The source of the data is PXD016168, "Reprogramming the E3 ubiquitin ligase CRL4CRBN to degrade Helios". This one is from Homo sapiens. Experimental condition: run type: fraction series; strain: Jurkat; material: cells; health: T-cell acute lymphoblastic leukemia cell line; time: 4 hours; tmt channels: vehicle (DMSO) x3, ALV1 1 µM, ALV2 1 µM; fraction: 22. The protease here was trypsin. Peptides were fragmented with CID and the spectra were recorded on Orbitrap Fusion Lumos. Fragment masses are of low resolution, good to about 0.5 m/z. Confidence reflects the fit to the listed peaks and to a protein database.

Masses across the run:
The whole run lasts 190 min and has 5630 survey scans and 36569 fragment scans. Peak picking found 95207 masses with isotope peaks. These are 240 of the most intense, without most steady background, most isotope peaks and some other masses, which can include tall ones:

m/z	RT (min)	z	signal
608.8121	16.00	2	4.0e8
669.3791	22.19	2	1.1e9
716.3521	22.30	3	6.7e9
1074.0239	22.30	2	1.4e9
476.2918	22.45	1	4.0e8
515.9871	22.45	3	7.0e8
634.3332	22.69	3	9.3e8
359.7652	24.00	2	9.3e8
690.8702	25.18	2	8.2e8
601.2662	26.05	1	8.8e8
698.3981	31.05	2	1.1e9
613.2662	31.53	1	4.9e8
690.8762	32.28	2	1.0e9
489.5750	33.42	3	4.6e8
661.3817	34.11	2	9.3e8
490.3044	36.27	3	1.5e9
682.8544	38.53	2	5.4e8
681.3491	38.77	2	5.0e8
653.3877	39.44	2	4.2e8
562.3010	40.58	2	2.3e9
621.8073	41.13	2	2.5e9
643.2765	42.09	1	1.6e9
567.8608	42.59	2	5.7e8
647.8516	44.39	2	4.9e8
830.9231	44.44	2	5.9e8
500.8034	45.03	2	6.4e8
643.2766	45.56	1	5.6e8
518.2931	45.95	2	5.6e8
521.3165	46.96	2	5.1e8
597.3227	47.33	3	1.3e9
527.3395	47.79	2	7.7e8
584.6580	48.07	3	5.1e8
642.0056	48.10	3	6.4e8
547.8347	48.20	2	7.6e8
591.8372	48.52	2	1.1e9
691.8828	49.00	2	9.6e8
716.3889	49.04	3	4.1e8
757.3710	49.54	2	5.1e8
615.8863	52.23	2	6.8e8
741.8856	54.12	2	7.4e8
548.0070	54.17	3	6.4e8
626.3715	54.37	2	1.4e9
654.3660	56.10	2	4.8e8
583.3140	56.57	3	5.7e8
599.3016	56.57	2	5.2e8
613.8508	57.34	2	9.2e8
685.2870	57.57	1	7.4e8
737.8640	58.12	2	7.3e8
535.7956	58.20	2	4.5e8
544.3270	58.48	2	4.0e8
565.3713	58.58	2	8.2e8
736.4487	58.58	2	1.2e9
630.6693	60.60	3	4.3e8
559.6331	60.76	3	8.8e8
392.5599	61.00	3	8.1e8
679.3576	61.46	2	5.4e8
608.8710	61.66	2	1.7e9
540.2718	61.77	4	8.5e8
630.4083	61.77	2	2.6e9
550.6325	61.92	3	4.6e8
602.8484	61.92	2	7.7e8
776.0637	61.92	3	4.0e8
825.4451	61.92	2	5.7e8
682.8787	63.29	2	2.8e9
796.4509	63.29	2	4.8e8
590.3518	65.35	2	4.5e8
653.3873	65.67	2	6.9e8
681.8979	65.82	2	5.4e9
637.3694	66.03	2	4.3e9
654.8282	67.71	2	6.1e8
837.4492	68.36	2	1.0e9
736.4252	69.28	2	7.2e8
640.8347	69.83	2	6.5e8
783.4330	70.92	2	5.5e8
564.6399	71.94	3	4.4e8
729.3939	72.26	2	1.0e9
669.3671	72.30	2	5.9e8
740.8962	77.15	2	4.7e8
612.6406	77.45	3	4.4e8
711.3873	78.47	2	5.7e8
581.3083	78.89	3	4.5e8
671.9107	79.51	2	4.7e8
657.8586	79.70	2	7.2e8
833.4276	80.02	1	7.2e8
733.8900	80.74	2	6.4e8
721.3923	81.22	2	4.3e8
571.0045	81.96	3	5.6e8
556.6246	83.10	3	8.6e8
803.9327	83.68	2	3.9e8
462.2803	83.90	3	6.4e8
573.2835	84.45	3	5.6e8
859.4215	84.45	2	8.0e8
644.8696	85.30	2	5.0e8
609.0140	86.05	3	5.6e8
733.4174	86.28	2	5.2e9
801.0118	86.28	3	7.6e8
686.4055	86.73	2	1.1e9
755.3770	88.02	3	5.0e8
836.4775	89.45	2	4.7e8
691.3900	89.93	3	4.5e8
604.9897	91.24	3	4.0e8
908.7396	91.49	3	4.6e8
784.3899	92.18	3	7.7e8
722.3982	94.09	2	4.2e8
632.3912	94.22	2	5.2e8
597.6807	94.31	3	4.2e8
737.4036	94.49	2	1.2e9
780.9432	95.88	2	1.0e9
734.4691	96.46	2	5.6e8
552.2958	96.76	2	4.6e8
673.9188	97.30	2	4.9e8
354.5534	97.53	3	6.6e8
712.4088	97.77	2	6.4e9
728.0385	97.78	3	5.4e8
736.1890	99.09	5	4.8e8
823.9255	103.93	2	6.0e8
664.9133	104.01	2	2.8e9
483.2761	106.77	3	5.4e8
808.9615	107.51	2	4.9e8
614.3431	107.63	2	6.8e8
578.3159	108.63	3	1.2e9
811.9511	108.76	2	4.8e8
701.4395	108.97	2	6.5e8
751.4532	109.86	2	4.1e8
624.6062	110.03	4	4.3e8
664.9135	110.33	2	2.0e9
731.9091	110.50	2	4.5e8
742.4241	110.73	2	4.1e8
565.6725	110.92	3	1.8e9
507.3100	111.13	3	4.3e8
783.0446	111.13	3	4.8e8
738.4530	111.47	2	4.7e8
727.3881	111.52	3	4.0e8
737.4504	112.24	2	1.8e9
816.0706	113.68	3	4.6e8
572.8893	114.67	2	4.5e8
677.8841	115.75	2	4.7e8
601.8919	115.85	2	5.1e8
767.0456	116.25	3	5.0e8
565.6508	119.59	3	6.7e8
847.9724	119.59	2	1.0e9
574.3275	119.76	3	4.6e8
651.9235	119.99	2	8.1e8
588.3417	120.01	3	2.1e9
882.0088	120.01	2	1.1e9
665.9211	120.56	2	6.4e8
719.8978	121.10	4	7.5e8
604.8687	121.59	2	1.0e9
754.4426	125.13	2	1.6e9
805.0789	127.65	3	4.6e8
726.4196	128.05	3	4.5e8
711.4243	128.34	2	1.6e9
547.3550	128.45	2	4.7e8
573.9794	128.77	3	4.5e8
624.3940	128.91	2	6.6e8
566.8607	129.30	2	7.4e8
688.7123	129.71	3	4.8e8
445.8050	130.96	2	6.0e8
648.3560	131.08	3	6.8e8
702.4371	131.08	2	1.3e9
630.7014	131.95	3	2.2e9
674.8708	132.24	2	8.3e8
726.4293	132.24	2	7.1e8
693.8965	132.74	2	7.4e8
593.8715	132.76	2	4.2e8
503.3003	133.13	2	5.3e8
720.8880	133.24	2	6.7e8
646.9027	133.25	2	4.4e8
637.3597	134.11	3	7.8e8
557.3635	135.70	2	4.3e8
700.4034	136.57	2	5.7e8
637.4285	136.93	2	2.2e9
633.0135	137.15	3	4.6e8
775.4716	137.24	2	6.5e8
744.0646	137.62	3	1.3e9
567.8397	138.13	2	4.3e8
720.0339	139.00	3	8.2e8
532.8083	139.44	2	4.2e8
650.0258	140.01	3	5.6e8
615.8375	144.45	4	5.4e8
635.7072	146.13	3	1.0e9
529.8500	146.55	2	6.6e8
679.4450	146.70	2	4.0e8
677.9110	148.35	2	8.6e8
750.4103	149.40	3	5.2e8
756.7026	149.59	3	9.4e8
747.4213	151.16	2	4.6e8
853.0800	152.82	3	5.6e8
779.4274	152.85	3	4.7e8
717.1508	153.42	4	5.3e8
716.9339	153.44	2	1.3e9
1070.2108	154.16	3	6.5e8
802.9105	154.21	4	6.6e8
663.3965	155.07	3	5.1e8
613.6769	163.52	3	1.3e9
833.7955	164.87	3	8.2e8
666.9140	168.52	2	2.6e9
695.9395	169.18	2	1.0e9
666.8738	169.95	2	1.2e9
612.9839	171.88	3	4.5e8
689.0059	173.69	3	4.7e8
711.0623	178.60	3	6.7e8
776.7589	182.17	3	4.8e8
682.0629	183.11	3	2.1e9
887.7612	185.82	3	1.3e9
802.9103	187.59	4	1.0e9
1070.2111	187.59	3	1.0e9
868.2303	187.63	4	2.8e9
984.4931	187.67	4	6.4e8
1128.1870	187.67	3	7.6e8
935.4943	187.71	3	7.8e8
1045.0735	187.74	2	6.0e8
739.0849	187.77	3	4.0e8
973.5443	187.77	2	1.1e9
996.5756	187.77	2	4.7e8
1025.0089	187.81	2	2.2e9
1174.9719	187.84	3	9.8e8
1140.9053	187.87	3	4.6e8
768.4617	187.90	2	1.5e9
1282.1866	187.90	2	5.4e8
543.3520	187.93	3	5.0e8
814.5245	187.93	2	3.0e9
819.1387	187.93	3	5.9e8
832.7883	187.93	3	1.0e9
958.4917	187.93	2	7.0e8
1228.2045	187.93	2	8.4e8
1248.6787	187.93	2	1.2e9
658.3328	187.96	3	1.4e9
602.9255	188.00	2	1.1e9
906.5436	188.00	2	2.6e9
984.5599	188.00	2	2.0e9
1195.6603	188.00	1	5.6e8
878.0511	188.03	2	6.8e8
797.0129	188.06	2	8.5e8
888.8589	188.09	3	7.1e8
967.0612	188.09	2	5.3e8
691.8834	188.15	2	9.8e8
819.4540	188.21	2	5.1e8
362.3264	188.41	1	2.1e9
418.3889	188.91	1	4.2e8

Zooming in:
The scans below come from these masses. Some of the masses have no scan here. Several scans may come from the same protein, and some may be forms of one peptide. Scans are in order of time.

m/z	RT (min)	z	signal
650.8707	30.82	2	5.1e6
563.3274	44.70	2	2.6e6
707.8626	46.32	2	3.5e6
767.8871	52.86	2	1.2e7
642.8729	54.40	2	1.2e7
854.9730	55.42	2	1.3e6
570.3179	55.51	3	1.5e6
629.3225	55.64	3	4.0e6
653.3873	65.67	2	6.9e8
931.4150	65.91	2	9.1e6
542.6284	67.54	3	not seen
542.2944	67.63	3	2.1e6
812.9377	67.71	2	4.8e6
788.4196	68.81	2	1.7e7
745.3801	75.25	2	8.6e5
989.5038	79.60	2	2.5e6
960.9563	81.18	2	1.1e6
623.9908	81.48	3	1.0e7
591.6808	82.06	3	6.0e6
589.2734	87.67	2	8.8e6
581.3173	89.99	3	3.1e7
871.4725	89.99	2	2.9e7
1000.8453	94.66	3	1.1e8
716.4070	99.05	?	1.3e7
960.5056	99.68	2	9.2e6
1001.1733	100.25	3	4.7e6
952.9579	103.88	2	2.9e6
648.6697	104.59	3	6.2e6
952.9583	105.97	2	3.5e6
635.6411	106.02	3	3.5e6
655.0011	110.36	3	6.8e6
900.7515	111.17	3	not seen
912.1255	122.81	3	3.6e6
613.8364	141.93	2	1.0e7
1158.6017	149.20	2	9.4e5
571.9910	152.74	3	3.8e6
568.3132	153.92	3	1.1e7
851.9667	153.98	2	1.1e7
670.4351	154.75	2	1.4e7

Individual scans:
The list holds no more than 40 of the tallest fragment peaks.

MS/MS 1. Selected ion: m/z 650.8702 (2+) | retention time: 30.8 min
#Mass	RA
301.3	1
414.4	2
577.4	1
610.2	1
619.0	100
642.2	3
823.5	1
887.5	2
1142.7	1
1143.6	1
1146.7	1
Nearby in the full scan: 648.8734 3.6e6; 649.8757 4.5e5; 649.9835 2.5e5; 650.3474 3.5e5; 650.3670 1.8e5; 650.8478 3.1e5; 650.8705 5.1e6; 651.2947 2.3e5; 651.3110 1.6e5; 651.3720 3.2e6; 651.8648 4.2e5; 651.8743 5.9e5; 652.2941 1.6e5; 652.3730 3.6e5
Fragment matches: y5+ (887.5), b1+ +(tmt)-A (301.3), b2+ +I (414.4), b3+ +Y (577.4), precursor-H2O++ (642.2)
Likeliest peptide: (tmt)-AIYSNM(ox)K(tmt)
Estimated confidence: good, 90%

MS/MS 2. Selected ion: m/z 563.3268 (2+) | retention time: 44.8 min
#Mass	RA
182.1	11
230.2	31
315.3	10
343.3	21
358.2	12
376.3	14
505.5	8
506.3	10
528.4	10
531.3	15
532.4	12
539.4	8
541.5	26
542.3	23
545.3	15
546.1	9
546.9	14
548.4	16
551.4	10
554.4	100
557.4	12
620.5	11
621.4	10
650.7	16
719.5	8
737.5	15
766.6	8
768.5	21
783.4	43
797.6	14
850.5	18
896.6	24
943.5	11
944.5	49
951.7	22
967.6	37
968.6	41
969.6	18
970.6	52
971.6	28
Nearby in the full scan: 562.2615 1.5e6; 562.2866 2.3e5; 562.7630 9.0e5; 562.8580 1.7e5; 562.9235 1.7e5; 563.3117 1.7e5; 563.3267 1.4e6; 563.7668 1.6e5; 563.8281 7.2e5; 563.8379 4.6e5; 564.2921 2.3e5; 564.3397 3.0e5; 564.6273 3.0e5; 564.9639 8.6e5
Fragment matches: y6+ (620.5), y7+ +Y (783.4), b1+ +(tmt)-L (343.3), b2+ +Y (506.3), b5+ +GSS (737.5), b6+ +L (850.5), b7+ +T (951.7), b5-H2O+ (719.5), a1+ (315.3), b3-H2O+ or y5-H2O+ (545.3), precursor-H2O++ (554.4)
Likeliest peptide: (tmt)-LYGSSLTR
Estimated confidence: firm, 99%

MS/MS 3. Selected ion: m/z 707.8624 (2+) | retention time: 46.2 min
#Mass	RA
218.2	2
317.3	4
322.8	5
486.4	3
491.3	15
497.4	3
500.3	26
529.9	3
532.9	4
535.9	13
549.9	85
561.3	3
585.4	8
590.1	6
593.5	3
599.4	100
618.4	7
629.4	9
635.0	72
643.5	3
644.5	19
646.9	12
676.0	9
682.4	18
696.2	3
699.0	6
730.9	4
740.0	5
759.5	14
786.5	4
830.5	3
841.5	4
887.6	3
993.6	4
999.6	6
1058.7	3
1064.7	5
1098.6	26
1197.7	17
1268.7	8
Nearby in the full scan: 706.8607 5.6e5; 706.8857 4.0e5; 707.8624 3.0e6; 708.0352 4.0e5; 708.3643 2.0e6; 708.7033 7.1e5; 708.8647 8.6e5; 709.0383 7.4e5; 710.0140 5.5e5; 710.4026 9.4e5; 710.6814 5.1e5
Fragment matches: y2+ +AQ (218.2), y3+ +V (317.3), y8+ (786.5), b3+ +(tmt)-FHD (629.4), b5+ +PD (841.5), b7+ +SA (999.6), b7++ (500.3), b8+ +V (1098.6), b8++ (549.9), b9+ +V (1197.7), b9++ (599.4), b10+ +A (1268.7), b10++ (635.0), b2-NH3+ (497.4), b7-H2O++ (491.3), a2+ (486.4), precursor-H2O++ (699.0)
Likeliest peptide: (tmt)-FHDPDSAVVAQ
Estimated confidence: firm, 99%

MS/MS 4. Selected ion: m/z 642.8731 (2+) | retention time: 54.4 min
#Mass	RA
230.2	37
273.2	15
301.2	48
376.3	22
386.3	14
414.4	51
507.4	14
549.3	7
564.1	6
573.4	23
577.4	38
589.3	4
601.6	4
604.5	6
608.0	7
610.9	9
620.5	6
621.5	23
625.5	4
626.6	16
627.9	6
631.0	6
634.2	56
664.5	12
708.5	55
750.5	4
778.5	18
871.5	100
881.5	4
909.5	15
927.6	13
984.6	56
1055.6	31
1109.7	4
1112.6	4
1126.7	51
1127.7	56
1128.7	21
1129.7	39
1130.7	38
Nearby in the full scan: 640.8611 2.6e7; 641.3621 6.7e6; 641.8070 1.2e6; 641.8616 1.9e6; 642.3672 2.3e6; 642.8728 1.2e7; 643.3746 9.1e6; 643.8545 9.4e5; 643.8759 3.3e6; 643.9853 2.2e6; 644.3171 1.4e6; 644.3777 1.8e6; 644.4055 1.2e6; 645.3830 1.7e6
Compared with scan 1, this peptide measures about 15.99 Da lighter. The peaks in common include that scan's b1+, b2+ and b3+. Moved by the same mass: that scan's y5+ to 871.5.
Fragment matches: y1+ +K(tmt) (376.3), y2+ +M (507.4), y3+ +N (621.5), y4+ +S (708.5), y5+ +Y (871.5), y6+ +I (984.6), b1+ +(tmt)-A (301.2), b2+ +I (414.4), b3+ +Y (577.4), b4+ +S (664.5), b5+ +N (778.5), b6+ +M (909.5), y3-NH3+ (604.5), a1+ (273.2), a2+ (386.3), a3+ (549.3), a5+ (750.5), a6+ (881.5), precursor-H2O++ (634.2)
Likeliest peptide: (tmt)-AIYSNMK(tmt)
Estimated confidence: firm, 99%

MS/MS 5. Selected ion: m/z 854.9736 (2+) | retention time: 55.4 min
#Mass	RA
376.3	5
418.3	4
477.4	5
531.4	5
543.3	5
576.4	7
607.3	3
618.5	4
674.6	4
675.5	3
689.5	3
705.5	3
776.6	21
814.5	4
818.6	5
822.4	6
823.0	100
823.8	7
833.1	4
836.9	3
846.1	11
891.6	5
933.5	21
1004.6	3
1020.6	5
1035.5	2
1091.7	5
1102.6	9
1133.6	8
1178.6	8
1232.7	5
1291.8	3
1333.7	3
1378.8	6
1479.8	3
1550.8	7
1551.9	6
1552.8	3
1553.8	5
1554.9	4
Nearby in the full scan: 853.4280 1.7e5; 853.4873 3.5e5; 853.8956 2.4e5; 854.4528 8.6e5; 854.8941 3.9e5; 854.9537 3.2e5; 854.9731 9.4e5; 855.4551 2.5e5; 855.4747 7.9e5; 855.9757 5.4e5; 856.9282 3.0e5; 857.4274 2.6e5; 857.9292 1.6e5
Fragment matches: y1+ +K(tmt) (376.3), y2+ +T (477.4), y3+ +V (576.4), y4+ +E (705.5), y5+ +A (776.6), y6+ +D (891.6), y7+ +E (1020.6), y8+ +A (1091.7), y9+ +S (1178.6), y10+ +L (1291.8), y11+ +S (1378.8), b2+ +(tmt)-TS (418.3), b3+ +L (531.4), b4+ +S (618.5), b5+ +A (689.5), b6+ +E (818.6), b7+ +D (933.5), b8+ +A (1004.6), b9+ +E (1133.6), b10+ +V (1232.7), b11+ +T (1333.7), precursor-H2O++ (846.1)
Likeliest peptide: (tmt)-TSLSAEDAEVTK(tmt)
Estimated confidence: firm, 99%

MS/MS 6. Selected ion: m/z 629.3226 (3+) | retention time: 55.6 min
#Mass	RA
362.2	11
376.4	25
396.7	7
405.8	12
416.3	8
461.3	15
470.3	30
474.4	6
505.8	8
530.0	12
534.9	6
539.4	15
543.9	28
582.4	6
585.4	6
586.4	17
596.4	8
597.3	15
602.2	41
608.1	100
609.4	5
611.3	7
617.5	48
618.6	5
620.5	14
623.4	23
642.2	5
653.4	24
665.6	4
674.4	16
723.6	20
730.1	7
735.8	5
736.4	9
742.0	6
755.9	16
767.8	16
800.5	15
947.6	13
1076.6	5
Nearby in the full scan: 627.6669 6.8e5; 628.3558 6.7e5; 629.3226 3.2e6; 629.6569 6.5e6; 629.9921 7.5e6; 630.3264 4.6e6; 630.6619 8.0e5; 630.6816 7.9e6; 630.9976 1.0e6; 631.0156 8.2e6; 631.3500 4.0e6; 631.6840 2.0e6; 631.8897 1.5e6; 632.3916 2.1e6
Fragment matches: y1+ +K(tmt) (376.4), y2+ +Y (539.4), y3+ +N (653.4), y4+ +M(ox) (800.5), y5+ +F (947.6), y5++ (474.4), y6+ +E (1076.6), y7++ +S (582.4), y10++ +GLH (735.8), b2+ +(tmt)-AD (416.3), b4+ +GL (586.4), b5+ +H (723.6), b5++ (362.2), b6++ +S (405.8), b7++ +E (470.3), b8++ +F (543.9), b9++ +M(ox) (617.5), b10++ +N (674.4), b11++ +Y (755.9), b6-H2O++ (396.7), b7-H2O++ (461.3), b8-H2O++ (534.9), b10-H2O++ (665.6), precursor-H2O+++ (623.4)
Likeliest peptide: (tmt)-ADGLHSEFM(ox)NYK(tmt)
Estimated confidence: firm, 99%

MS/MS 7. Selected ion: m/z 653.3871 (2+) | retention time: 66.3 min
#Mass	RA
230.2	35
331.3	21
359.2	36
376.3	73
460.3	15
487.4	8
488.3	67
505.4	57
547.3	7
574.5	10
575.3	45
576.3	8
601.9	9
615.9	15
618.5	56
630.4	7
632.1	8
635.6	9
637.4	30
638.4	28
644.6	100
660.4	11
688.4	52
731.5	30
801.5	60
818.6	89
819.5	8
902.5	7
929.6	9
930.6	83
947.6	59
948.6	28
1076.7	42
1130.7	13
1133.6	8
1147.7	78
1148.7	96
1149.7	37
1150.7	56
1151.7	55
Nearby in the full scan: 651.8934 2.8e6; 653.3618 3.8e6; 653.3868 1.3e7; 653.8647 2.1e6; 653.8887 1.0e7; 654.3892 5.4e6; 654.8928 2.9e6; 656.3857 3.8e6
Fragment matches: y1+ +K(tmt) (376.3), y2+ +E (505.4), y3+ +L (618.5), y4+ +L (731.5), y5+ +S (818.6), y6+ +E (947.6), b1+ +(tmt)-E (359.2), b2+ +E (488.3), b3+ +S (575.3), b4+ +L (688.4), b5+ +L (801.5), b6+ +E (930.6), y2-H2O+ (487.4), y6-H2O+ (929.6), a1+ (331.3), a2+ (460.3), a3+ (547.3), a4+ (660.4), a6+ (902.5), precursor-H2O++ (644.6), b3+ isotope (576.3), y5+ isotope (819.5), y6+ isotope (948.6)
Likeliest peptide: (tmt)-EESLLEK(tmt)
Estimated confidence: good, 95%
Other candidates: (tmt)-EESIIEK(tmt) [speculative, 5%]
The I/L forms fit the peaks equally well.

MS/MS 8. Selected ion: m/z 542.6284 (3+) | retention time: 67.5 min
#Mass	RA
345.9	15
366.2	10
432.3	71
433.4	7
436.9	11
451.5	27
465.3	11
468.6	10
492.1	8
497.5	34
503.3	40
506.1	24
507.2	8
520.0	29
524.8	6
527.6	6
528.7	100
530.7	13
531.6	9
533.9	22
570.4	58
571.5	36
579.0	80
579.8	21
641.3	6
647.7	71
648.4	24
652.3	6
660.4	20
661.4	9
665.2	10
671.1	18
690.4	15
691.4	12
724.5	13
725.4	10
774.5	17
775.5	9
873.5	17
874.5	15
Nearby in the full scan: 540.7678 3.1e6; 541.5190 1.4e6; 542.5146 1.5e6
Fragment matches: y4+ (506.1), y6+ +PS (690.4), y6++ (345.9), y8++ +PN (451.5), y10++ +PG (528.7), b4+ (570.4), b6+ +PG (724.5), b8++ +PN (468.6), y4+ isotope (507.2)
Likeliest peptide: (tmt)-GIGLPGPNPSPM(ox)SR at M+1
Estimated confidence: speculative, 25%
Other candidates: another sequence or form [fair, 75%]

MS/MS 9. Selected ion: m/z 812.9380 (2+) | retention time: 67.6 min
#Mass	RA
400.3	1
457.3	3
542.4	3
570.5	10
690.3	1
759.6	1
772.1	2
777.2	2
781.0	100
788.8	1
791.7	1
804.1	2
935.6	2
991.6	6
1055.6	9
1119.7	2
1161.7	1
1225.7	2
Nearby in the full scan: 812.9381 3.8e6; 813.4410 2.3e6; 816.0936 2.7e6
Fragment matches: y6+ (690.3), y10+ (1055.6), b2+ +(tmt)-GI (400.3), b3+ +G (457.3), b4+ +L (570.5), b8+ (935.6), b10+ +PS (1119.7), a4+ (542.4)
Likeliest peptide: (tmt)-GIGLPGPNPSPM(ox)SR
Estimated confidence: good, 90%

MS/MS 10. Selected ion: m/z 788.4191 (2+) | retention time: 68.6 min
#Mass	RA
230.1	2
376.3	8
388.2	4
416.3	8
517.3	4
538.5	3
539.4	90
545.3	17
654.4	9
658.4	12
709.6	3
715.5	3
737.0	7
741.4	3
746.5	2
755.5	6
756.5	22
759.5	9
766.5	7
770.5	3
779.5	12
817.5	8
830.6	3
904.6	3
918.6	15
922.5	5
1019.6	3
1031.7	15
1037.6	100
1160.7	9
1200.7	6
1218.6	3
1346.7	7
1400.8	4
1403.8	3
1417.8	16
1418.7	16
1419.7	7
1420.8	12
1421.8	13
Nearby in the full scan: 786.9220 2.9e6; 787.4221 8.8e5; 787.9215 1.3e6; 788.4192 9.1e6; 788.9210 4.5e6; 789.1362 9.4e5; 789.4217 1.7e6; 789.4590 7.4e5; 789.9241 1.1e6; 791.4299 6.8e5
Fragment matches: y1+ +K(tmt) (376.3), y2+ +Y (539.4), y3+ +D (654.4), y4+ +Y (817.5), y5+ +T (918.6), y6+ +L (1031.7), y7+ +E (1160.7), b2+ +(tmt)-GE (416.3), b3+ +E (545.3), b4+ +L (658.4), b5+ +T (759.5), b6+ +Y (922.5), b7+ +D (1037.6), b8+ +Y (1200.7), b5-H2O+ (741.4), b6-H2O+ (904.6), b7-H2O+ (1019.6), a2+ (388.2), a3+ (517.3), precursor-H2O++ (779.5)
Likeliest peptide: (tmt)-GEELTYDYK(tmt)
Estimated confidence: firm, 99%

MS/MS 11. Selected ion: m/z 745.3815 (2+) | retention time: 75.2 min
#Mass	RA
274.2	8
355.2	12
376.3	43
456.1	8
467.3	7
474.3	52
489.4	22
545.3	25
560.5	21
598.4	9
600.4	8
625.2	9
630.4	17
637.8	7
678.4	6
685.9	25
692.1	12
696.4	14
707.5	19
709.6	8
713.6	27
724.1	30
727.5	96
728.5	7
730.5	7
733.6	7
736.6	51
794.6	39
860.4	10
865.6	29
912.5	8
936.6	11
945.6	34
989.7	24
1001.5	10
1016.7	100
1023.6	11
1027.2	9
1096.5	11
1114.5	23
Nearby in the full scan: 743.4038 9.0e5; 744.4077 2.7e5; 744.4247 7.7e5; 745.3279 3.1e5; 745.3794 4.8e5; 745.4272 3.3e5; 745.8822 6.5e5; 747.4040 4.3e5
Fragment matches: y1+ +K(tmt) (376.3), y2+ +I (489.4), y3+ +A (560.5), y4+ +M(ox) (707.5), y5+ +S (794.6), y6+ +A (865.6), y7+ +A (936.6), y8+ +S (1023.6), y10++ +GD (598.4), b4+ (467.3), b6+ +SA (625.2), b7+ +A (696.4), b10+ +SM(ox)A (1001.5), b11+ +I (1114.5), b7-H2O+ (678.4), b9-H2O+ (912.5), b11-H2O+ (1096.5), precursor-H2O++ (736.6)
Likeliest peptide: FFGDSAASM(ox)AIK(tmt)
Estimated confidence: firm, 99%

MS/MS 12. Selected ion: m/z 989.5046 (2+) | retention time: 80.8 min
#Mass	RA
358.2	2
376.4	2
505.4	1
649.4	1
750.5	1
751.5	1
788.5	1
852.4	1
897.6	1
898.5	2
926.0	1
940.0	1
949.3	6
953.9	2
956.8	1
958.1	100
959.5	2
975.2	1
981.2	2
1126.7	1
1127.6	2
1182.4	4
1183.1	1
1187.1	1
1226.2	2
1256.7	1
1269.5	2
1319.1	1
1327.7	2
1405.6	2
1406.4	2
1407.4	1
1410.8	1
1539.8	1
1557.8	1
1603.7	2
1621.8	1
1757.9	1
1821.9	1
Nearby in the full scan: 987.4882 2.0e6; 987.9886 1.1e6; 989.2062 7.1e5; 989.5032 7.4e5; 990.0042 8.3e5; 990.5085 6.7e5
Fragment matches: y1+ +K(tmt) (376.4), y4+ +SGE (649.4), y5+ +T (750.5), precursor-NH3++ (981.2)
Likeliest peptide: (tmt)-QFM(ox)AETQFTSGEK(tmt)
Estimated confidence: good, 90%

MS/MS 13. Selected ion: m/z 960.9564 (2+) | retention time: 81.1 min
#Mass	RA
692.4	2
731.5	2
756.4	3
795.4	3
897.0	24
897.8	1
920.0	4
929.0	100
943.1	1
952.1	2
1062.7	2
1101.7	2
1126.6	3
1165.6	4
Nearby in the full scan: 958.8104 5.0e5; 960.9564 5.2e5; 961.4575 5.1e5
Fragment matches: y7+ (795.4), y10+ +IQE (1165.6), b4+ (756.4), b7+ +IQE (1126.6)
Likeliest peptide: (tmt)-M(ox)YTDIQEPM(ox)FSAAR
Estimated confidence: tentative, 60%
Other candidates: another sequence or form [tentative, 40%]

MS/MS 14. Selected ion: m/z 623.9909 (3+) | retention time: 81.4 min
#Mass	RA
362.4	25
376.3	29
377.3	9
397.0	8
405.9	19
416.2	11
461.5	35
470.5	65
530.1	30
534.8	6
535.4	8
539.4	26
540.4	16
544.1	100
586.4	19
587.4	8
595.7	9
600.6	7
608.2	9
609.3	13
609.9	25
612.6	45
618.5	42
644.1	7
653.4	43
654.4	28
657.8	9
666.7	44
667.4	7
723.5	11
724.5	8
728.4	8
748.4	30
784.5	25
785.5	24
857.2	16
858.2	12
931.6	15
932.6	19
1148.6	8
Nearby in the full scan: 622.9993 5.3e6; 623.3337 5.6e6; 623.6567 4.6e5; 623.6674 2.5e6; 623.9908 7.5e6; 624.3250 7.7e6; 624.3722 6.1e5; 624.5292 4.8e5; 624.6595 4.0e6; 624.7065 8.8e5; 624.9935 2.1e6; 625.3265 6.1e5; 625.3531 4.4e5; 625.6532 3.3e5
Against scan 6, this peptide measures about 16.00 Da lighter. The peaks in common include that scan's b5+, b5++, b6++, b7++, b8++, y1+, y2+ and y3+. Moved by the same mass, divided by the ion's charge: that scan's b9++ to 609.3, b10++ to 666.7, y4+ to 784.5, y5+ to 931.6.
Fragment matches: y1+ +K(tmt) (376.3), y2+ +Y (539.4), y3+ +N (653.4), y4+ +M (784.5), y5+ +F (931.6), y10++ (728.4), b2+ +(tmt)-AD (416.2), b4+ +GL (586.4), b5+ +H (723.5), b5++ (362.4), b6++ +S (405.9), b7++ +E (470.5), b8++ +F (544.1), b9++ +M (609.3), b10++ +N (666.7), b6-H2O++ (397.0), b7-H2O++ (461.5), b8-H2O++ (534.8), b9-H2O++ (600.6), y1+ isotope (377.3), b4+ isotope (587.4)
Likeliest peptide: (tmt)-ADGLHSEFMNYK(tmt)
Estimated confidence: firm, 99%

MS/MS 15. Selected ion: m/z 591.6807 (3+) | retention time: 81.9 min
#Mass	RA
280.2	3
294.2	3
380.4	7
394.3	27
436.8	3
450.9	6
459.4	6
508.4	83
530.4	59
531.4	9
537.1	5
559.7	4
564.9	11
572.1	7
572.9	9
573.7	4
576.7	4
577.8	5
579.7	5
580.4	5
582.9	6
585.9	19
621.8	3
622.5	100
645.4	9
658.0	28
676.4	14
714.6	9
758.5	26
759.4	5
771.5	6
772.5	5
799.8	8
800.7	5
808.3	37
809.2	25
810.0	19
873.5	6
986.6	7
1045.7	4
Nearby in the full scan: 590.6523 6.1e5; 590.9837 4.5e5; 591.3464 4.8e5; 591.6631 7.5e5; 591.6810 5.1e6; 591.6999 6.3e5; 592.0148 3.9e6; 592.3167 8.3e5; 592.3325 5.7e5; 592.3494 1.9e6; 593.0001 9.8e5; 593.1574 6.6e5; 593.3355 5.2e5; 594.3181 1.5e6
Fragment matches: y4+ (459.4), y5+ +A (530.4), y6+ +D (645.4), y7+ +I (758.5), y8+ +D (873.5), y9+ +L (986.6), b3++ +(tmt)-K(tmt)AE (394.3), b4++ +L (450.9), b5++ +D (508.4), b6++ +I (564.9), b7++ +D (622.5), b8++ +A (658.0), b9++ +L (714.6), b10++ +N (771.5), precursor-H2O+++ (585.9), y5+ isotope (531.4), y7+ isotope (759.4)
Likeliest peptide: (tmt)-K(tmt)AELDIDALNGR
Estimated confidence: firm, 99%

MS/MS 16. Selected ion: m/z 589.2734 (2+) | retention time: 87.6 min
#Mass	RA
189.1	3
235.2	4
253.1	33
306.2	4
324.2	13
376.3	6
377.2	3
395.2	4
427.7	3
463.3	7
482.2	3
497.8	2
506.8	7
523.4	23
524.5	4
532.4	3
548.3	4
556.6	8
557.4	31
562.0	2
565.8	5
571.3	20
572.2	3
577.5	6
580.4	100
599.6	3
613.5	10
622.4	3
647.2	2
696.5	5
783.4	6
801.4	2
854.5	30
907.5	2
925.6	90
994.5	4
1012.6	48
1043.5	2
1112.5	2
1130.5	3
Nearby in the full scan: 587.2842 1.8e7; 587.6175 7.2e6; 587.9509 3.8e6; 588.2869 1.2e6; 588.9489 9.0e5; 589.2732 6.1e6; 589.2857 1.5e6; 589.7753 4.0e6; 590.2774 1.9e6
Fragment matches: y2+ +SM(ox) (253.1), y3+ +A (324.2), y4+ +A (395.2), y5+ +S (482.2), y8+ +FGD (801.4), b4+ (696.5), b6+ +SA (854.5), b7+ +A (925.6), b8+ +S (1012.6), y2-H2O+ (235.2), y3-H2O+ (306.2), b7-H2O+ (907.5), b8-H2O+ (994.5), precursor-H2O++ (580.4)
Likeliest peptide: (tmt)-FFGDSAASM(ox)
Estimated confidence: firm, 99%

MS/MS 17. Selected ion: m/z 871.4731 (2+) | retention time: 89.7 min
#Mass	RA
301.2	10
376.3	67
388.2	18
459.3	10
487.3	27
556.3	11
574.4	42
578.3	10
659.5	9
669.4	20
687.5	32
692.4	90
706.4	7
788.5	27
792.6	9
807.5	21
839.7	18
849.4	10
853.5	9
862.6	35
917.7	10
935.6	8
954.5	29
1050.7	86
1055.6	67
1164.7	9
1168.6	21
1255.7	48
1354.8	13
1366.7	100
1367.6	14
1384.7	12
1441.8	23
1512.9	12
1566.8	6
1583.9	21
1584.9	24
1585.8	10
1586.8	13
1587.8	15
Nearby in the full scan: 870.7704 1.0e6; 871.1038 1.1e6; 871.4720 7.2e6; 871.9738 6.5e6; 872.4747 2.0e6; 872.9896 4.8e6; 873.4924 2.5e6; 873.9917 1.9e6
Fragment matches: y1+ +K(tmt) (376.3), y3+ +SD (578.3), y4+ +N (692.4), y5+ +D (807.5), y6+ +F (954.5), y7+ +T (1055.6), y8+ +I (1168.6), y9+ +S (1255.7), y10+ +V (1354.8), y11+ +S (1441.8), b1+ +(tmt)-A (301.2), b2+ +S (388.2), b3+ +V (487.3), b4+ +S (574.4), b5+ +I (687.5), b6+ +T (788.5), b7+ +F (935.6), b8+ +D (1050.7), b9+ +N (1164.7), b11+ +SD (1366.7), b4-H2O+ (556.3), b5-H2O+ (669.4), b7-H2O+ (917.7), a3+ (459.3), a5+ (659.5), precursor-H2O++ (862.6), b11+ isotope (1367.6)
Likeliest peptide: (tmt)-ASVSITFDNSDK(tmt)
Estimated confidence: firm, 99%

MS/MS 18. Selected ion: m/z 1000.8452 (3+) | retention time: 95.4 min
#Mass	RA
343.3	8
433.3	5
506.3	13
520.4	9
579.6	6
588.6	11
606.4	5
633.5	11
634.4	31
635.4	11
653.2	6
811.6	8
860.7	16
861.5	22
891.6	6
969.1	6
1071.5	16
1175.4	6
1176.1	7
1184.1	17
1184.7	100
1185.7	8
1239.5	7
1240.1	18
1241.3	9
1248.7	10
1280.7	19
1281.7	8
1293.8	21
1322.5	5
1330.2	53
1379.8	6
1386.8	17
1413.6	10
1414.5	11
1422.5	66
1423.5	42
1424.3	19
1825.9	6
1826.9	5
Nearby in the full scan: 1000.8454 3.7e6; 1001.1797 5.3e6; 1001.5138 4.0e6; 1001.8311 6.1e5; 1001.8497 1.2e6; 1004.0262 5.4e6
Fragment matches: y2+ +GK(tmt) (433.3), y3+ +S (520.4), y4+ +I (633.5), y6+ +EE (891.6), y8++ +QR (588.6), y9++ +E (653.2), y12++ +STE (811.6), y16++ (1071.5), y18++ +PE (1184.1), b1+ +(tmt)-L (343.3), b2+ +Y (506.3), b3+ +Q (634.4), b8+ (1280.7), b9+ +V (1379.8), b13+ (1825.9), b17++ (1184.7), a3+ (606.4), b5+ or y13++ (860.7), b3+ isotope (635.4), b8+ isotope (1281.7), b13+ isotope (1826.9)
Likeliest peptide: (tmt)-LYQPEYQEVSTEEQREEISGK(tmt)
Estimated confidence: firm, 99%

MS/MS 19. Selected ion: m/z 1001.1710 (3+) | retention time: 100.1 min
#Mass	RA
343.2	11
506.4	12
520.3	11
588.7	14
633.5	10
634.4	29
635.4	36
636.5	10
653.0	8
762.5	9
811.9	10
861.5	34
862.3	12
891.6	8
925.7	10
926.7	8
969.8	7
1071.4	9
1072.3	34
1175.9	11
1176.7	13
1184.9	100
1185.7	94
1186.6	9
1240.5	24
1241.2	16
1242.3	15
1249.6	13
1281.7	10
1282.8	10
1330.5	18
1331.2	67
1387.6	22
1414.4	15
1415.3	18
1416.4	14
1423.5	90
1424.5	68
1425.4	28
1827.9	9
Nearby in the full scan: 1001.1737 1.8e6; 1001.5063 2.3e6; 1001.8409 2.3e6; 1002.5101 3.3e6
Fragment matches: y3+ +SGK(tmt) (520.3), y4+ +I (633.5), y5+ +E (762.5), y6+ +E (891.6), y9++ +EQR (653.0), y14++ (925.7), y16++ +YQ (1071.4), y20++ (1330.5), b1+ +(tmt)-L (343.2), b2+ +Y (506.4), b3+ +Q(deam) (635.4), b5+ +PE (861.5), b8+ +YQE (1281.7), b17++ (1184.9), b14-NH3++ (969.8), b3+ isotope (636.5), b5+ isotope (862.3), b8+ isotope (1282.8)
Likeliest peptide: (tmt)-LYQ(deam)PEYQEVSTEEQREEISGK(tmt)
Estimated confidence: tentative, 50%
Other candidates: (tmt)-LYQPEYQEVSTEEQ(deam)REEISGK(tmt) [tentative, 40%]; another sequence or form [speculative, 10%]
The fragments leave the site open.

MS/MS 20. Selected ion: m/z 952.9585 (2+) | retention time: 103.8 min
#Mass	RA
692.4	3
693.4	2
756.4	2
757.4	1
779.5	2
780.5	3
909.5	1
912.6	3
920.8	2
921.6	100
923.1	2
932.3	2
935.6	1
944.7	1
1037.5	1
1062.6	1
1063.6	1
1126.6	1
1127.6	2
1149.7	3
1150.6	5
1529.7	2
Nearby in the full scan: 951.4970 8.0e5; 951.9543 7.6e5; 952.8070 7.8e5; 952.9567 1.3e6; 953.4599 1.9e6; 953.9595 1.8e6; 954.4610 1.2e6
Fragment matches: y7+ (779.5), y10+ +IQE (1149.7), b4+ (756.4), b7+ +IQE (1126.6), b4+ isotope (757.4)
Likeliest peptide: (tmt)-M(ox)YTDIQEPMFSAAR
Estimated confidence: tentative, 60%
Other candidates: another sequence or form [tentative, 40%]

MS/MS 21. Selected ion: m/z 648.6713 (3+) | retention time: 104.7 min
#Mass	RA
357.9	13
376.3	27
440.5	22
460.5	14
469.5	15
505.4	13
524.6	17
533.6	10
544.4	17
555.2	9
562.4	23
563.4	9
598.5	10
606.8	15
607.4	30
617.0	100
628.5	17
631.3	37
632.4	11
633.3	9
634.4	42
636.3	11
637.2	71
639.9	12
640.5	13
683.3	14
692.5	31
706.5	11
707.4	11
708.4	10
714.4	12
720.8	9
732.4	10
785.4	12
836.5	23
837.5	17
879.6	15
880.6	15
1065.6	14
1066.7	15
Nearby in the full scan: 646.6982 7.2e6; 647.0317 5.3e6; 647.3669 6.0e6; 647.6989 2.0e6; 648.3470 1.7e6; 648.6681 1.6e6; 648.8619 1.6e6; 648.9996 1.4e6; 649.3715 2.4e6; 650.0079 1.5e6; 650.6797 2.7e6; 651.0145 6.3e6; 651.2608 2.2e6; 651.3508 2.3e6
Fragment matches: y1+ +K(tmt) (376.3), y3+ +GE (562.4), y4+ +S(-h2o) (631.3), y5+ +T (732.4), y6+ +F (879.6), y6++ (440.5), y8++ +TQ (555.2), b3+ +(tmt)-QFM (636.3), b5+ +AE (836.5), b6++ +T (469.5), b7+ +Q (1065.6), b7++ (533.6), y3-H2O+ (544.4), y5-H2O+ (714.4), b6-H2O++ (460.5), y2+ or b2+ (505.4), y11++ or b11++ (720.8), y3+ isotope (563.4), y4+ isotope (632.4)
Likeliest peptide: (tmt)-QFMAETQFTS(-h2o)GEK(tmt)
Estimated confidence: fair, 65%
Other candidates: (tmt)-QFMAETQFTSGE(-h2o)K(tmt) [speculative, 15%]; (tmt)-QFMAETQFT(-h2o)SGEK(tmt) [speculative, 10%]
The fragments leave the site open.

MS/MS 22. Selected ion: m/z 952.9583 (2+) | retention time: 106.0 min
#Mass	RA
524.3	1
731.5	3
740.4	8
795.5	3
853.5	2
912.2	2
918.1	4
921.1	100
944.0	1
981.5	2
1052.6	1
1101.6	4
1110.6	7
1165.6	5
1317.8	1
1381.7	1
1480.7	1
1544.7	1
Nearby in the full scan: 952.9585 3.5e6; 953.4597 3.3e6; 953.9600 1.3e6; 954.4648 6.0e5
Fragment matches: y7+ (795.5), y9+ +QE (1052.6), y10+ +I (1165.6), y12+ +TD (1381.7), y13+ +Y (1544.7), b2+ +(tmt)-MY (524.3), b4+ +TD (740.4), b5+ +I (853.5), b7+ +QE (1110.6)
Likeliest peptide: (tmt)-MYTDIQEPM(ox)FSAAR
Estimated confidence: good, 90%

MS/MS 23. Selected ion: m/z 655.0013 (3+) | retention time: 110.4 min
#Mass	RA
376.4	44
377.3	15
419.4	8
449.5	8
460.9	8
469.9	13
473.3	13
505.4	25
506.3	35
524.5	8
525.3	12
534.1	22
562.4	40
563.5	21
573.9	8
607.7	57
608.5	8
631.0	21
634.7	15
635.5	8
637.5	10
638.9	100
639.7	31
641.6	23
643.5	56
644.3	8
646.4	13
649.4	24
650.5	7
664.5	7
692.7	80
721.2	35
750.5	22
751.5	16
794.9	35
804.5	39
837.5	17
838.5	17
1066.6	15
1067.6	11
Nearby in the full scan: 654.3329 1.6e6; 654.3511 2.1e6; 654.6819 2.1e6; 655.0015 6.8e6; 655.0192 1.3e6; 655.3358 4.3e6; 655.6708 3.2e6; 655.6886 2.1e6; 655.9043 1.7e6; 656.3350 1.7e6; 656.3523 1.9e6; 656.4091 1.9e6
Against scan 12, this peptide measures about 15.01 Da lighter. Recurring here: scan 12's y1+, y4+ and y5+.
Fragment matches: y1+ +K(tmt) (376.4), y2+ +E (505.4), y3+ +G (562.4), y4+ +S (649.4), y5+ +T (750.5), y6++ +F (449.5), b2+ +(tmt)-Q(deam)F (506.3), b3+ +M (637.5), b5+ +AE (837.5), b5++ (419.4), b6++ +T (469.9), b7+ +Q (1066.6), b7++ (534.1), b8++ +F (607.7), b6-H2O++ (460.9), y1+ isotope (377.3), y4+ isotope (650.5), b7+ isotope (1067.6)
Likeliest peptide: (tmt)-Q(deam)FMAETQFTSGEK(tmt)
Estimated confidence: good, 95%

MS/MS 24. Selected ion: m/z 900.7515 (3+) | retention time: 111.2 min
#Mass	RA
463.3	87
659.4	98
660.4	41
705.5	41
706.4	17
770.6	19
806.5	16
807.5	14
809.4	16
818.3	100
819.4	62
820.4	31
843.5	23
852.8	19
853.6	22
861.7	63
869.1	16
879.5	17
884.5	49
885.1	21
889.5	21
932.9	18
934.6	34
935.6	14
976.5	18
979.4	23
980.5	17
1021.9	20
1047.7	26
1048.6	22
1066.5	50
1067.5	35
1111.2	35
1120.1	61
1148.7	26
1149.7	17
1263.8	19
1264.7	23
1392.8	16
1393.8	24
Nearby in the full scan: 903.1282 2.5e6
Fragment matches: y3+ +C(cam)QR (463.3), y5+ +PV (659.4), y6+ +C(cam) (819.4), y7+ +C(cam) (979.4), y8+ +S (1066.5), b4+ (705.5), b5+ +T (806.5), b6+ +Q (934.6), b7+ +L (1047.7), b8+ +T (1148.7), b10+ +DE (1392.8), b12++ +NQ (818.3), b13++ +S (861.7), b15++ +C(cam)C(cam) (1021.9), b9+ or b19++ (1263.8), y5+ isotope (660.4), b4+ isotope (706.4), y6+ isotope (820.4), b6+ isotope (935.6), y7+ isotope (980.5), y8+ isotope (1067.5), b8+ isotope (1149.7)
Likeliest peptide: (tmt)-SQFITQLTDENQSC(cam)C(cam)PVC(cam)QR
Estimated confidence: firm, 99%

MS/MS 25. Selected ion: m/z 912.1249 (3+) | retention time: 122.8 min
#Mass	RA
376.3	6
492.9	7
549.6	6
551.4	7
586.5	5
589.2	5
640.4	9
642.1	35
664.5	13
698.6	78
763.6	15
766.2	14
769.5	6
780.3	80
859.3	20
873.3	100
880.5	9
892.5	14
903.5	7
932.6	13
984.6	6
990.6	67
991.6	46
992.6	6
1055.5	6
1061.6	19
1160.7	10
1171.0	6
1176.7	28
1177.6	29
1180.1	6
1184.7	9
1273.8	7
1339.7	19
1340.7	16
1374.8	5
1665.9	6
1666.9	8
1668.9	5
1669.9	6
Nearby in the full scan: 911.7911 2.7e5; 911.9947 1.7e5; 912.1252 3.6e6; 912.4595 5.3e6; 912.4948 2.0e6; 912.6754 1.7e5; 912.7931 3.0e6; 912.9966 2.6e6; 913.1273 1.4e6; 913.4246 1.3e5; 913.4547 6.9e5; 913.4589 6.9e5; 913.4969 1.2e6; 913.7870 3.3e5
Fragment matches: y9+ (990.6), y10+ +W (1176.7), y10++ (589.2), y11+ +Y (1339.7), y21++ (1184.7), b7+ (984.6), b7++ (492.9), b8++ +L (549.6), b10++ +GQ (642.1), b11++ +L (698.6), b12++ +Y (780.3), b13++ +W (873.3), b19++ (1180.1), b5-H2O+ (766.2), y9+ isotope (991.6), y11+ isotope (1340.7)
Likeliest peptide: (tmt)-HSESNAELGQLYWPNTSTLTTR
Estimated confidence: good, 90%

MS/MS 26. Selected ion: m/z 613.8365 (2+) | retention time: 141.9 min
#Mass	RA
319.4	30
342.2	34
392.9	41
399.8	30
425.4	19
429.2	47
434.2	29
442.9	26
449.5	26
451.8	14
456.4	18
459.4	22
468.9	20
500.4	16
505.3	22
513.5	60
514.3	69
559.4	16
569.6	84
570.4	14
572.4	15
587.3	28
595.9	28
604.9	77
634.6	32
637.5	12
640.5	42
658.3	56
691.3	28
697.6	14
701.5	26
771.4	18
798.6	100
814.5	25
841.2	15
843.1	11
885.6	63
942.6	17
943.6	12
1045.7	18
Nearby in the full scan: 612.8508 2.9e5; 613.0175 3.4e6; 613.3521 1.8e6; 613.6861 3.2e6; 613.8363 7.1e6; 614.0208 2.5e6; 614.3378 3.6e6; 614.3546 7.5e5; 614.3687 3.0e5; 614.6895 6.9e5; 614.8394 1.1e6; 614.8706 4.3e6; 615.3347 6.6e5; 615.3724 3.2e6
Fragment matches: y2+ +C(cam)Y (342.2), y3+ +S (429.2), y5+ +GT (587.3), y6+ +A (658.3), y7+ +I (771.4), b2+ +(tmt)-LI (456.4), b3+ +I (569.6), b4+ +A (640.5), b5+ +G (697.6), b6+ +T (798.6), b7+ +S (885.6), b8+ +C(cam) (1045.7), precursor-H2O++ (604.9), b3+ isotope (570.4)
Likeliest peptide: (tmt)-LIIAGTSC(cam)Y
Estimated confidence: firm, 99%

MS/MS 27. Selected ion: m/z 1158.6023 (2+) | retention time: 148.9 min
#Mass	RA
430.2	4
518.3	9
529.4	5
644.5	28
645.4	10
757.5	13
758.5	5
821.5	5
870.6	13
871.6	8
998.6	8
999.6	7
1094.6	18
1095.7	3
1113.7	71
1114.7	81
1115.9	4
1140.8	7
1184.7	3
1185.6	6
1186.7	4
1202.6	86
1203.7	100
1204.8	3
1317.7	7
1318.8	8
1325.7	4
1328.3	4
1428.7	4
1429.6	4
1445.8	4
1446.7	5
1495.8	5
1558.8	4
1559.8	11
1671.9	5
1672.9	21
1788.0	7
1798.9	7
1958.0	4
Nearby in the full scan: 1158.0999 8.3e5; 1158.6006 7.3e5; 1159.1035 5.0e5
Fragment matches: y4+ (518.3), y7+ +STD (821.5), y11+ (1203.7), y12+ +D (1318.8), y13+ +Q (1446.7), y14+ +L (1559.8), y15+ +L (1672.9), y16+ +D (1788.0), y18+ +AV (1958.0), b2+ +(tmt)-EA (430.2), b3+ +V (529.4), b4+ +D (644.5), b5+ +L (757.5), b6+ +L (870.6), b7+ +Q (998.6), b8+ +D (1113.7), b10+ +PN(deam) (1325.7), b12+ +GL (1495.8), b15+ +STD (1798.9), y11-H2O+ (1185.6), y13-H2O+ (1428.7), b4+ isotope (645.4), b5+ isotope (758.5), b6+ isotope (871.6), y11+ isotope (1204.8)
Likeliest peptide: (tmt)-EAVDLLQDPN(deam)GLSTDITER
Estimated confidence: good, 85%
Other candidates: another sequence or form [speculative, 15%]

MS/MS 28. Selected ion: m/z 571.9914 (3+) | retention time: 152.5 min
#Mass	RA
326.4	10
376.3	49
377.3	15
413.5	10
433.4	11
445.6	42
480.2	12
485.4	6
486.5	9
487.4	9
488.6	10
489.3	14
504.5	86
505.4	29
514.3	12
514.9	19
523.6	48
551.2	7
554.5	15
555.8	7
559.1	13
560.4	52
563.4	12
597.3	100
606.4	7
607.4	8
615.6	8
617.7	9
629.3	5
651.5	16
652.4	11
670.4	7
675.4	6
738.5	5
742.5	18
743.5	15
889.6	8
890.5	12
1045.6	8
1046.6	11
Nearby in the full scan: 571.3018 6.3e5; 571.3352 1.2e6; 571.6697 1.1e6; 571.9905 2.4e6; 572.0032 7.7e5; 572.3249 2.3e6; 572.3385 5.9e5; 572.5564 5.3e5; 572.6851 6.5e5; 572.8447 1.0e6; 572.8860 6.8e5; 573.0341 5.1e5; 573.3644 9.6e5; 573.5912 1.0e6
Fragment matches: y1+ +K(tmt) (376.3), y2+ +Q (504.5), y3+ +F (651.5), y3++ (326.4), y4+ +S (738.5), y5++ +S (413.5), b4+ (629.3), b5+ +L (742.5), b6+ +F (889.6), b6++ (445.6), b8-H2O+ (1045.6), b8-H2O++ (523.6), y1+ isotope (377.3), y2+ isotope (505.4)
Likeliest peptide: (tmt)-NADVLFSSFQK(tmt)
Estimated confidence: firm, 99%

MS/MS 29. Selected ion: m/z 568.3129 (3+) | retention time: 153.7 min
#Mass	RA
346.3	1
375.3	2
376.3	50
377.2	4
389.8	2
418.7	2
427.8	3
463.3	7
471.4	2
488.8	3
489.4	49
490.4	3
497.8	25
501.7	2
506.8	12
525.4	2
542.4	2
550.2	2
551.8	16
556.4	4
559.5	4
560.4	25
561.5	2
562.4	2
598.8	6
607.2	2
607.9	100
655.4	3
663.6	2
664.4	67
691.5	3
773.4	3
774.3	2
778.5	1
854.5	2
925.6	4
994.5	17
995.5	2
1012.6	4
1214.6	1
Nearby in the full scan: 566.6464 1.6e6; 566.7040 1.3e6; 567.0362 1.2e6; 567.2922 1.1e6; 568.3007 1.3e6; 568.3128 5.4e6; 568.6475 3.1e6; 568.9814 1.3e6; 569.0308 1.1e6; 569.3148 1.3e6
Relative to scan 11, this peptide measures about 213.17 Da heavier. The peaks in common include that scan's y1+, y2+ and y3+. Moved by the same mass: scan 11's b10+ to 1214.6.
Fragment matches: y1+ +K(tmt) (376.3), y2+ +I (489.4), y3+ +A (560.4), y4+ +M (691.5), y5+ +S (778.5), b6+ (854.5), b6++ (427.8), b7+ +A (925.6), b7++ (463.3), b8+ +S (1012.6), b8++ (506.8), b10+ +MA (1214.6), b10++ (607.9), y3-H2O+ (542.4), b8-H2O+ (994.5), b8-H2O++ (497.8), b10-H2O++ (598.8), y2+ isotope (490.4), y3+ isotope (561.5), b8-H2O+ isotope (995.5)
Likeliest peptide: (tmt)-FFGDSAASMAIK(tmt)
Estimated confidence: firm, 99%

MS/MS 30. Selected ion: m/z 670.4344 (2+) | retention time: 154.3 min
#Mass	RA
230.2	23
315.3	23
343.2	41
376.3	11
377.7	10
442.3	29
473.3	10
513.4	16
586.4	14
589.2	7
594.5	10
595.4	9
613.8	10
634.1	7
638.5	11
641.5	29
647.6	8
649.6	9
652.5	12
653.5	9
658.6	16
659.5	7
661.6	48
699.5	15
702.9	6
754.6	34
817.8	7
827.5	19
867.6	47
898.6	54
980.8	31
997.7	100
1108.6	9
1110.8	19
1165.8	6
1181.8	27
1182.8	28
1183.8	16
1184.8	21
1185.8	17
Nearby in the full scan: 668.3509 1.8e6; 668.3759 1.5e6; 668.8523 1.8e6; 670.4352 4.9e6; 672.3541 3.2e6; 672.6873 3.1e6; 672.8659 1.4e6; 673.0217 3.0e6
Fragment matches: y4+ (473.3), y5+ +L (586.4), y6+ +L (699.5), y7+ +Q (827.5), y8+ +A (898.6), y9+ +V (997.7), b1+ +(tmt)-I (343.2), b2+ +V (442.3), b3+ +A (513.4), b4+ +Q (641.5), b5+ +L (754.6), b6+ +L (867.6), b7+ +I (980.8), b8+ +Q (1108.6), b9+ +G (1165.8), a1+ (315.3), precursor-H2O++ (661.6)
Likeliest peptide: (tmt)-IVAQLLIQGR
Estimated confidence: firm, 99%

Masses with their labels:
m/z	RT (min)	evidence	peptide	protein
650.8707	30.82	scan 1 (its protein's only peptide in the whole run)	(tmt)-AIYSNM(ox)K(tmt)	ATP2A3 (rests on one peptide)
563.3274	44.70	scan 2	(tmt)-LYGSSLTR	TUT4
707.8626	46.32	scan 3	(tmt)-FHDPDSAVVAQ	SRSF11
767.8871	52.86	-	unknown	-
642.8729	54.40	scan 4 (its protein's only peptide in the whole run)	(tmt)-AIYSNMK(tmt)	ATP2A3 (rests on one peptide)
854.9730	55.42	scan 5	(tmt)-TSLSAEDAEVTK(tmt)	CHD7
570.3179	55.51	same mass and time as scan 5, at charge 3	(tmt)-TSLSAEDAEVTK(tmt)	CHD7
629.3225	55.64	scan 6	(tmt)-ADGLHSEFM(ox)NYK(tmt)	LRCH1
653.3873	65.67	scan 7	(tmt)-EESLLEK(tmt)	SMC2 (or a close relative)
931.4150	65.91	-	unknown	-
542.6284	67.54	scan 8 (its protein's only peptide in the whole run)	(tmt)-GIGLPGPNPSPM(ox)SR at M+1 (only a guess)	DERPC, if the peptide is right (rests on one peptide)
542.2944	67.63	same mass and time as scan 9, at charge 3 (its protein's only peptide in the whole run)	(tmt)-GIGLPGPNPSPM(ox)SR	DERPC (rests on one peptide)
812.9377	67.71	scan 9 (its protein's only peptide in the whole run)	(tmt)-GIGLPGPNPSPM(ox)SR	DERPC (rests on one peptide)
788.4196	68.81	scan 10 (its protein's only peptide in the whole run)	(tmt)-GEELTYDYK(tmt)	KMT2B (or a close relative) (rests on one peptide)
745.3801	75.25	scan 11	FFGDSAASM(ox)AIK(tmt)	HYOU1
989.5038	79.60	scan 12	(tmt)-QFM(ox)AETQFTSGEK(tmt)	CAPRIN1
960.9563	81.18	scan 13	(tmt)-M(ox)YTDIQEPM(ox)FSAAR (uncertain)	UBQLN4, if the peptide is right
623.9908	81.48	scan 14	(tmt)-ADGLHSEFMNYK(tmt)	LRCH1
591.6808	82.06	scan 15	(tmt)-K(tmt)AELDIDALNGR	CHD7
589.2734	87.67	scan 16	(tmt)-FFGDSAASM(ox)	HYOU1
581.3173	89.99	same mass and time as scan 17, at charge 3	(tmt)-ASVSITFDNSDK(tmt)	SMC2
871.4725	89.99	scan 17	(tmt)-ASVSITFDNSDK(tmt)	SMC2
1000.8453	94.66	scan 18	(tmt)-LYQPEYQEVSTEEQREEISGK(tmt)	HYOU1
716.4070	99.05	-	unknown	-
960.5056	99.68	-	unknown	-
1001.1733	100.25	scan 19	(tmt)-LYQ(deam)PEYQEVSTEEQREEISGK(tmt) (site uncertain)	HYOU1
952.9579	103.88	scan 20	(tmt)-M(ox)YTDIQEPMFSAAR (uncertain)	UBQLN4, if the peptide is right
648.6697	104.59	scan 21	(tmt)-QFMAETQFTS(-h2o)GEK(tmt) (site uncertain)	CAPRIN1
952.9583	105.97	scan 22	(tmt)-MYTDIQEPM(ox)FSAAR	UBQLN4
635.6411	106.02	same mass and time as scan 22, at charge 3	(tmt)-MYTDIQEPM(ox)FSAAR	UBQLN4
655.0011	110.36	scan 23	(tmt)-Q(deam)FMAETQFTSGEK(tmt)	CAPRIN1
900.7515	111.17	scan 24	(tmt)-SQFITQLTDENQSC(cam)C(cam)PVC(cam)QR	RAD50
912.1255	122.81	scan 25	(tmt)-HSESNAELGQLYWPNTSTLTTR	CHD7
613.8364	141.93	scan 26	(tmt)-LIIAGTSC(cam)Y	SHMT1
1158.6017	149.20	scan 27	(tmt)-EAVDLLQDPN(deam)GLSTDITER	LRCH1
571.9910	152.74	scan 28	(tmt)-NADVLFSSFQK(tmt)	CHD7
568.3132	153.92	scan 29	(tmt)-FFGDSAASMAIK(tmt)	HYOU1
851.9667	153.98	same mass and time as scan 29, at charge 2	(tmt)-FFGDSAASMAIK(tmt)	HYOU1
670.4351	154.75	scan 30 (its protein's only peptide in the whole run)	(tmt)-IVAQLLIQGR	HSPBAP1 (rests on one peptide)

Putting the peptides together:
- Scans 5, 15, 25 and 28: 4 peptides of Chromodomain-helicase-DNA-binding protein 7 (CHD7, Q9P2D1). These scans cover residues 1537-1548, 1891-1912, 2532-2543 and 2612-2622 of its 2997 residues.
- Scans 6, 14 and 27: 2 peptides of Leucine-rich repeat and calponin homology domain-containing protein 1 (LRCH1, Q9Y2L9). These scans cover residues 404-415 and 457-475 of its 728 residues.
- Scans 7 and 17: 2 peptides of Structural maintenance of chromosomes protein 2 (SMC2, O95347). These scans cover residues 77-88 and 475-481 of its 1197 residues. 1 of the peptides could also come from a close relative.
- Scans 11, 16, 18, 19 and 29: 3 peptides of Hypoxia up-regulated protein 1 (HYOU1, Q9Y4L1). These scans cover residues 80-91 and 754-774 of its 999 residues.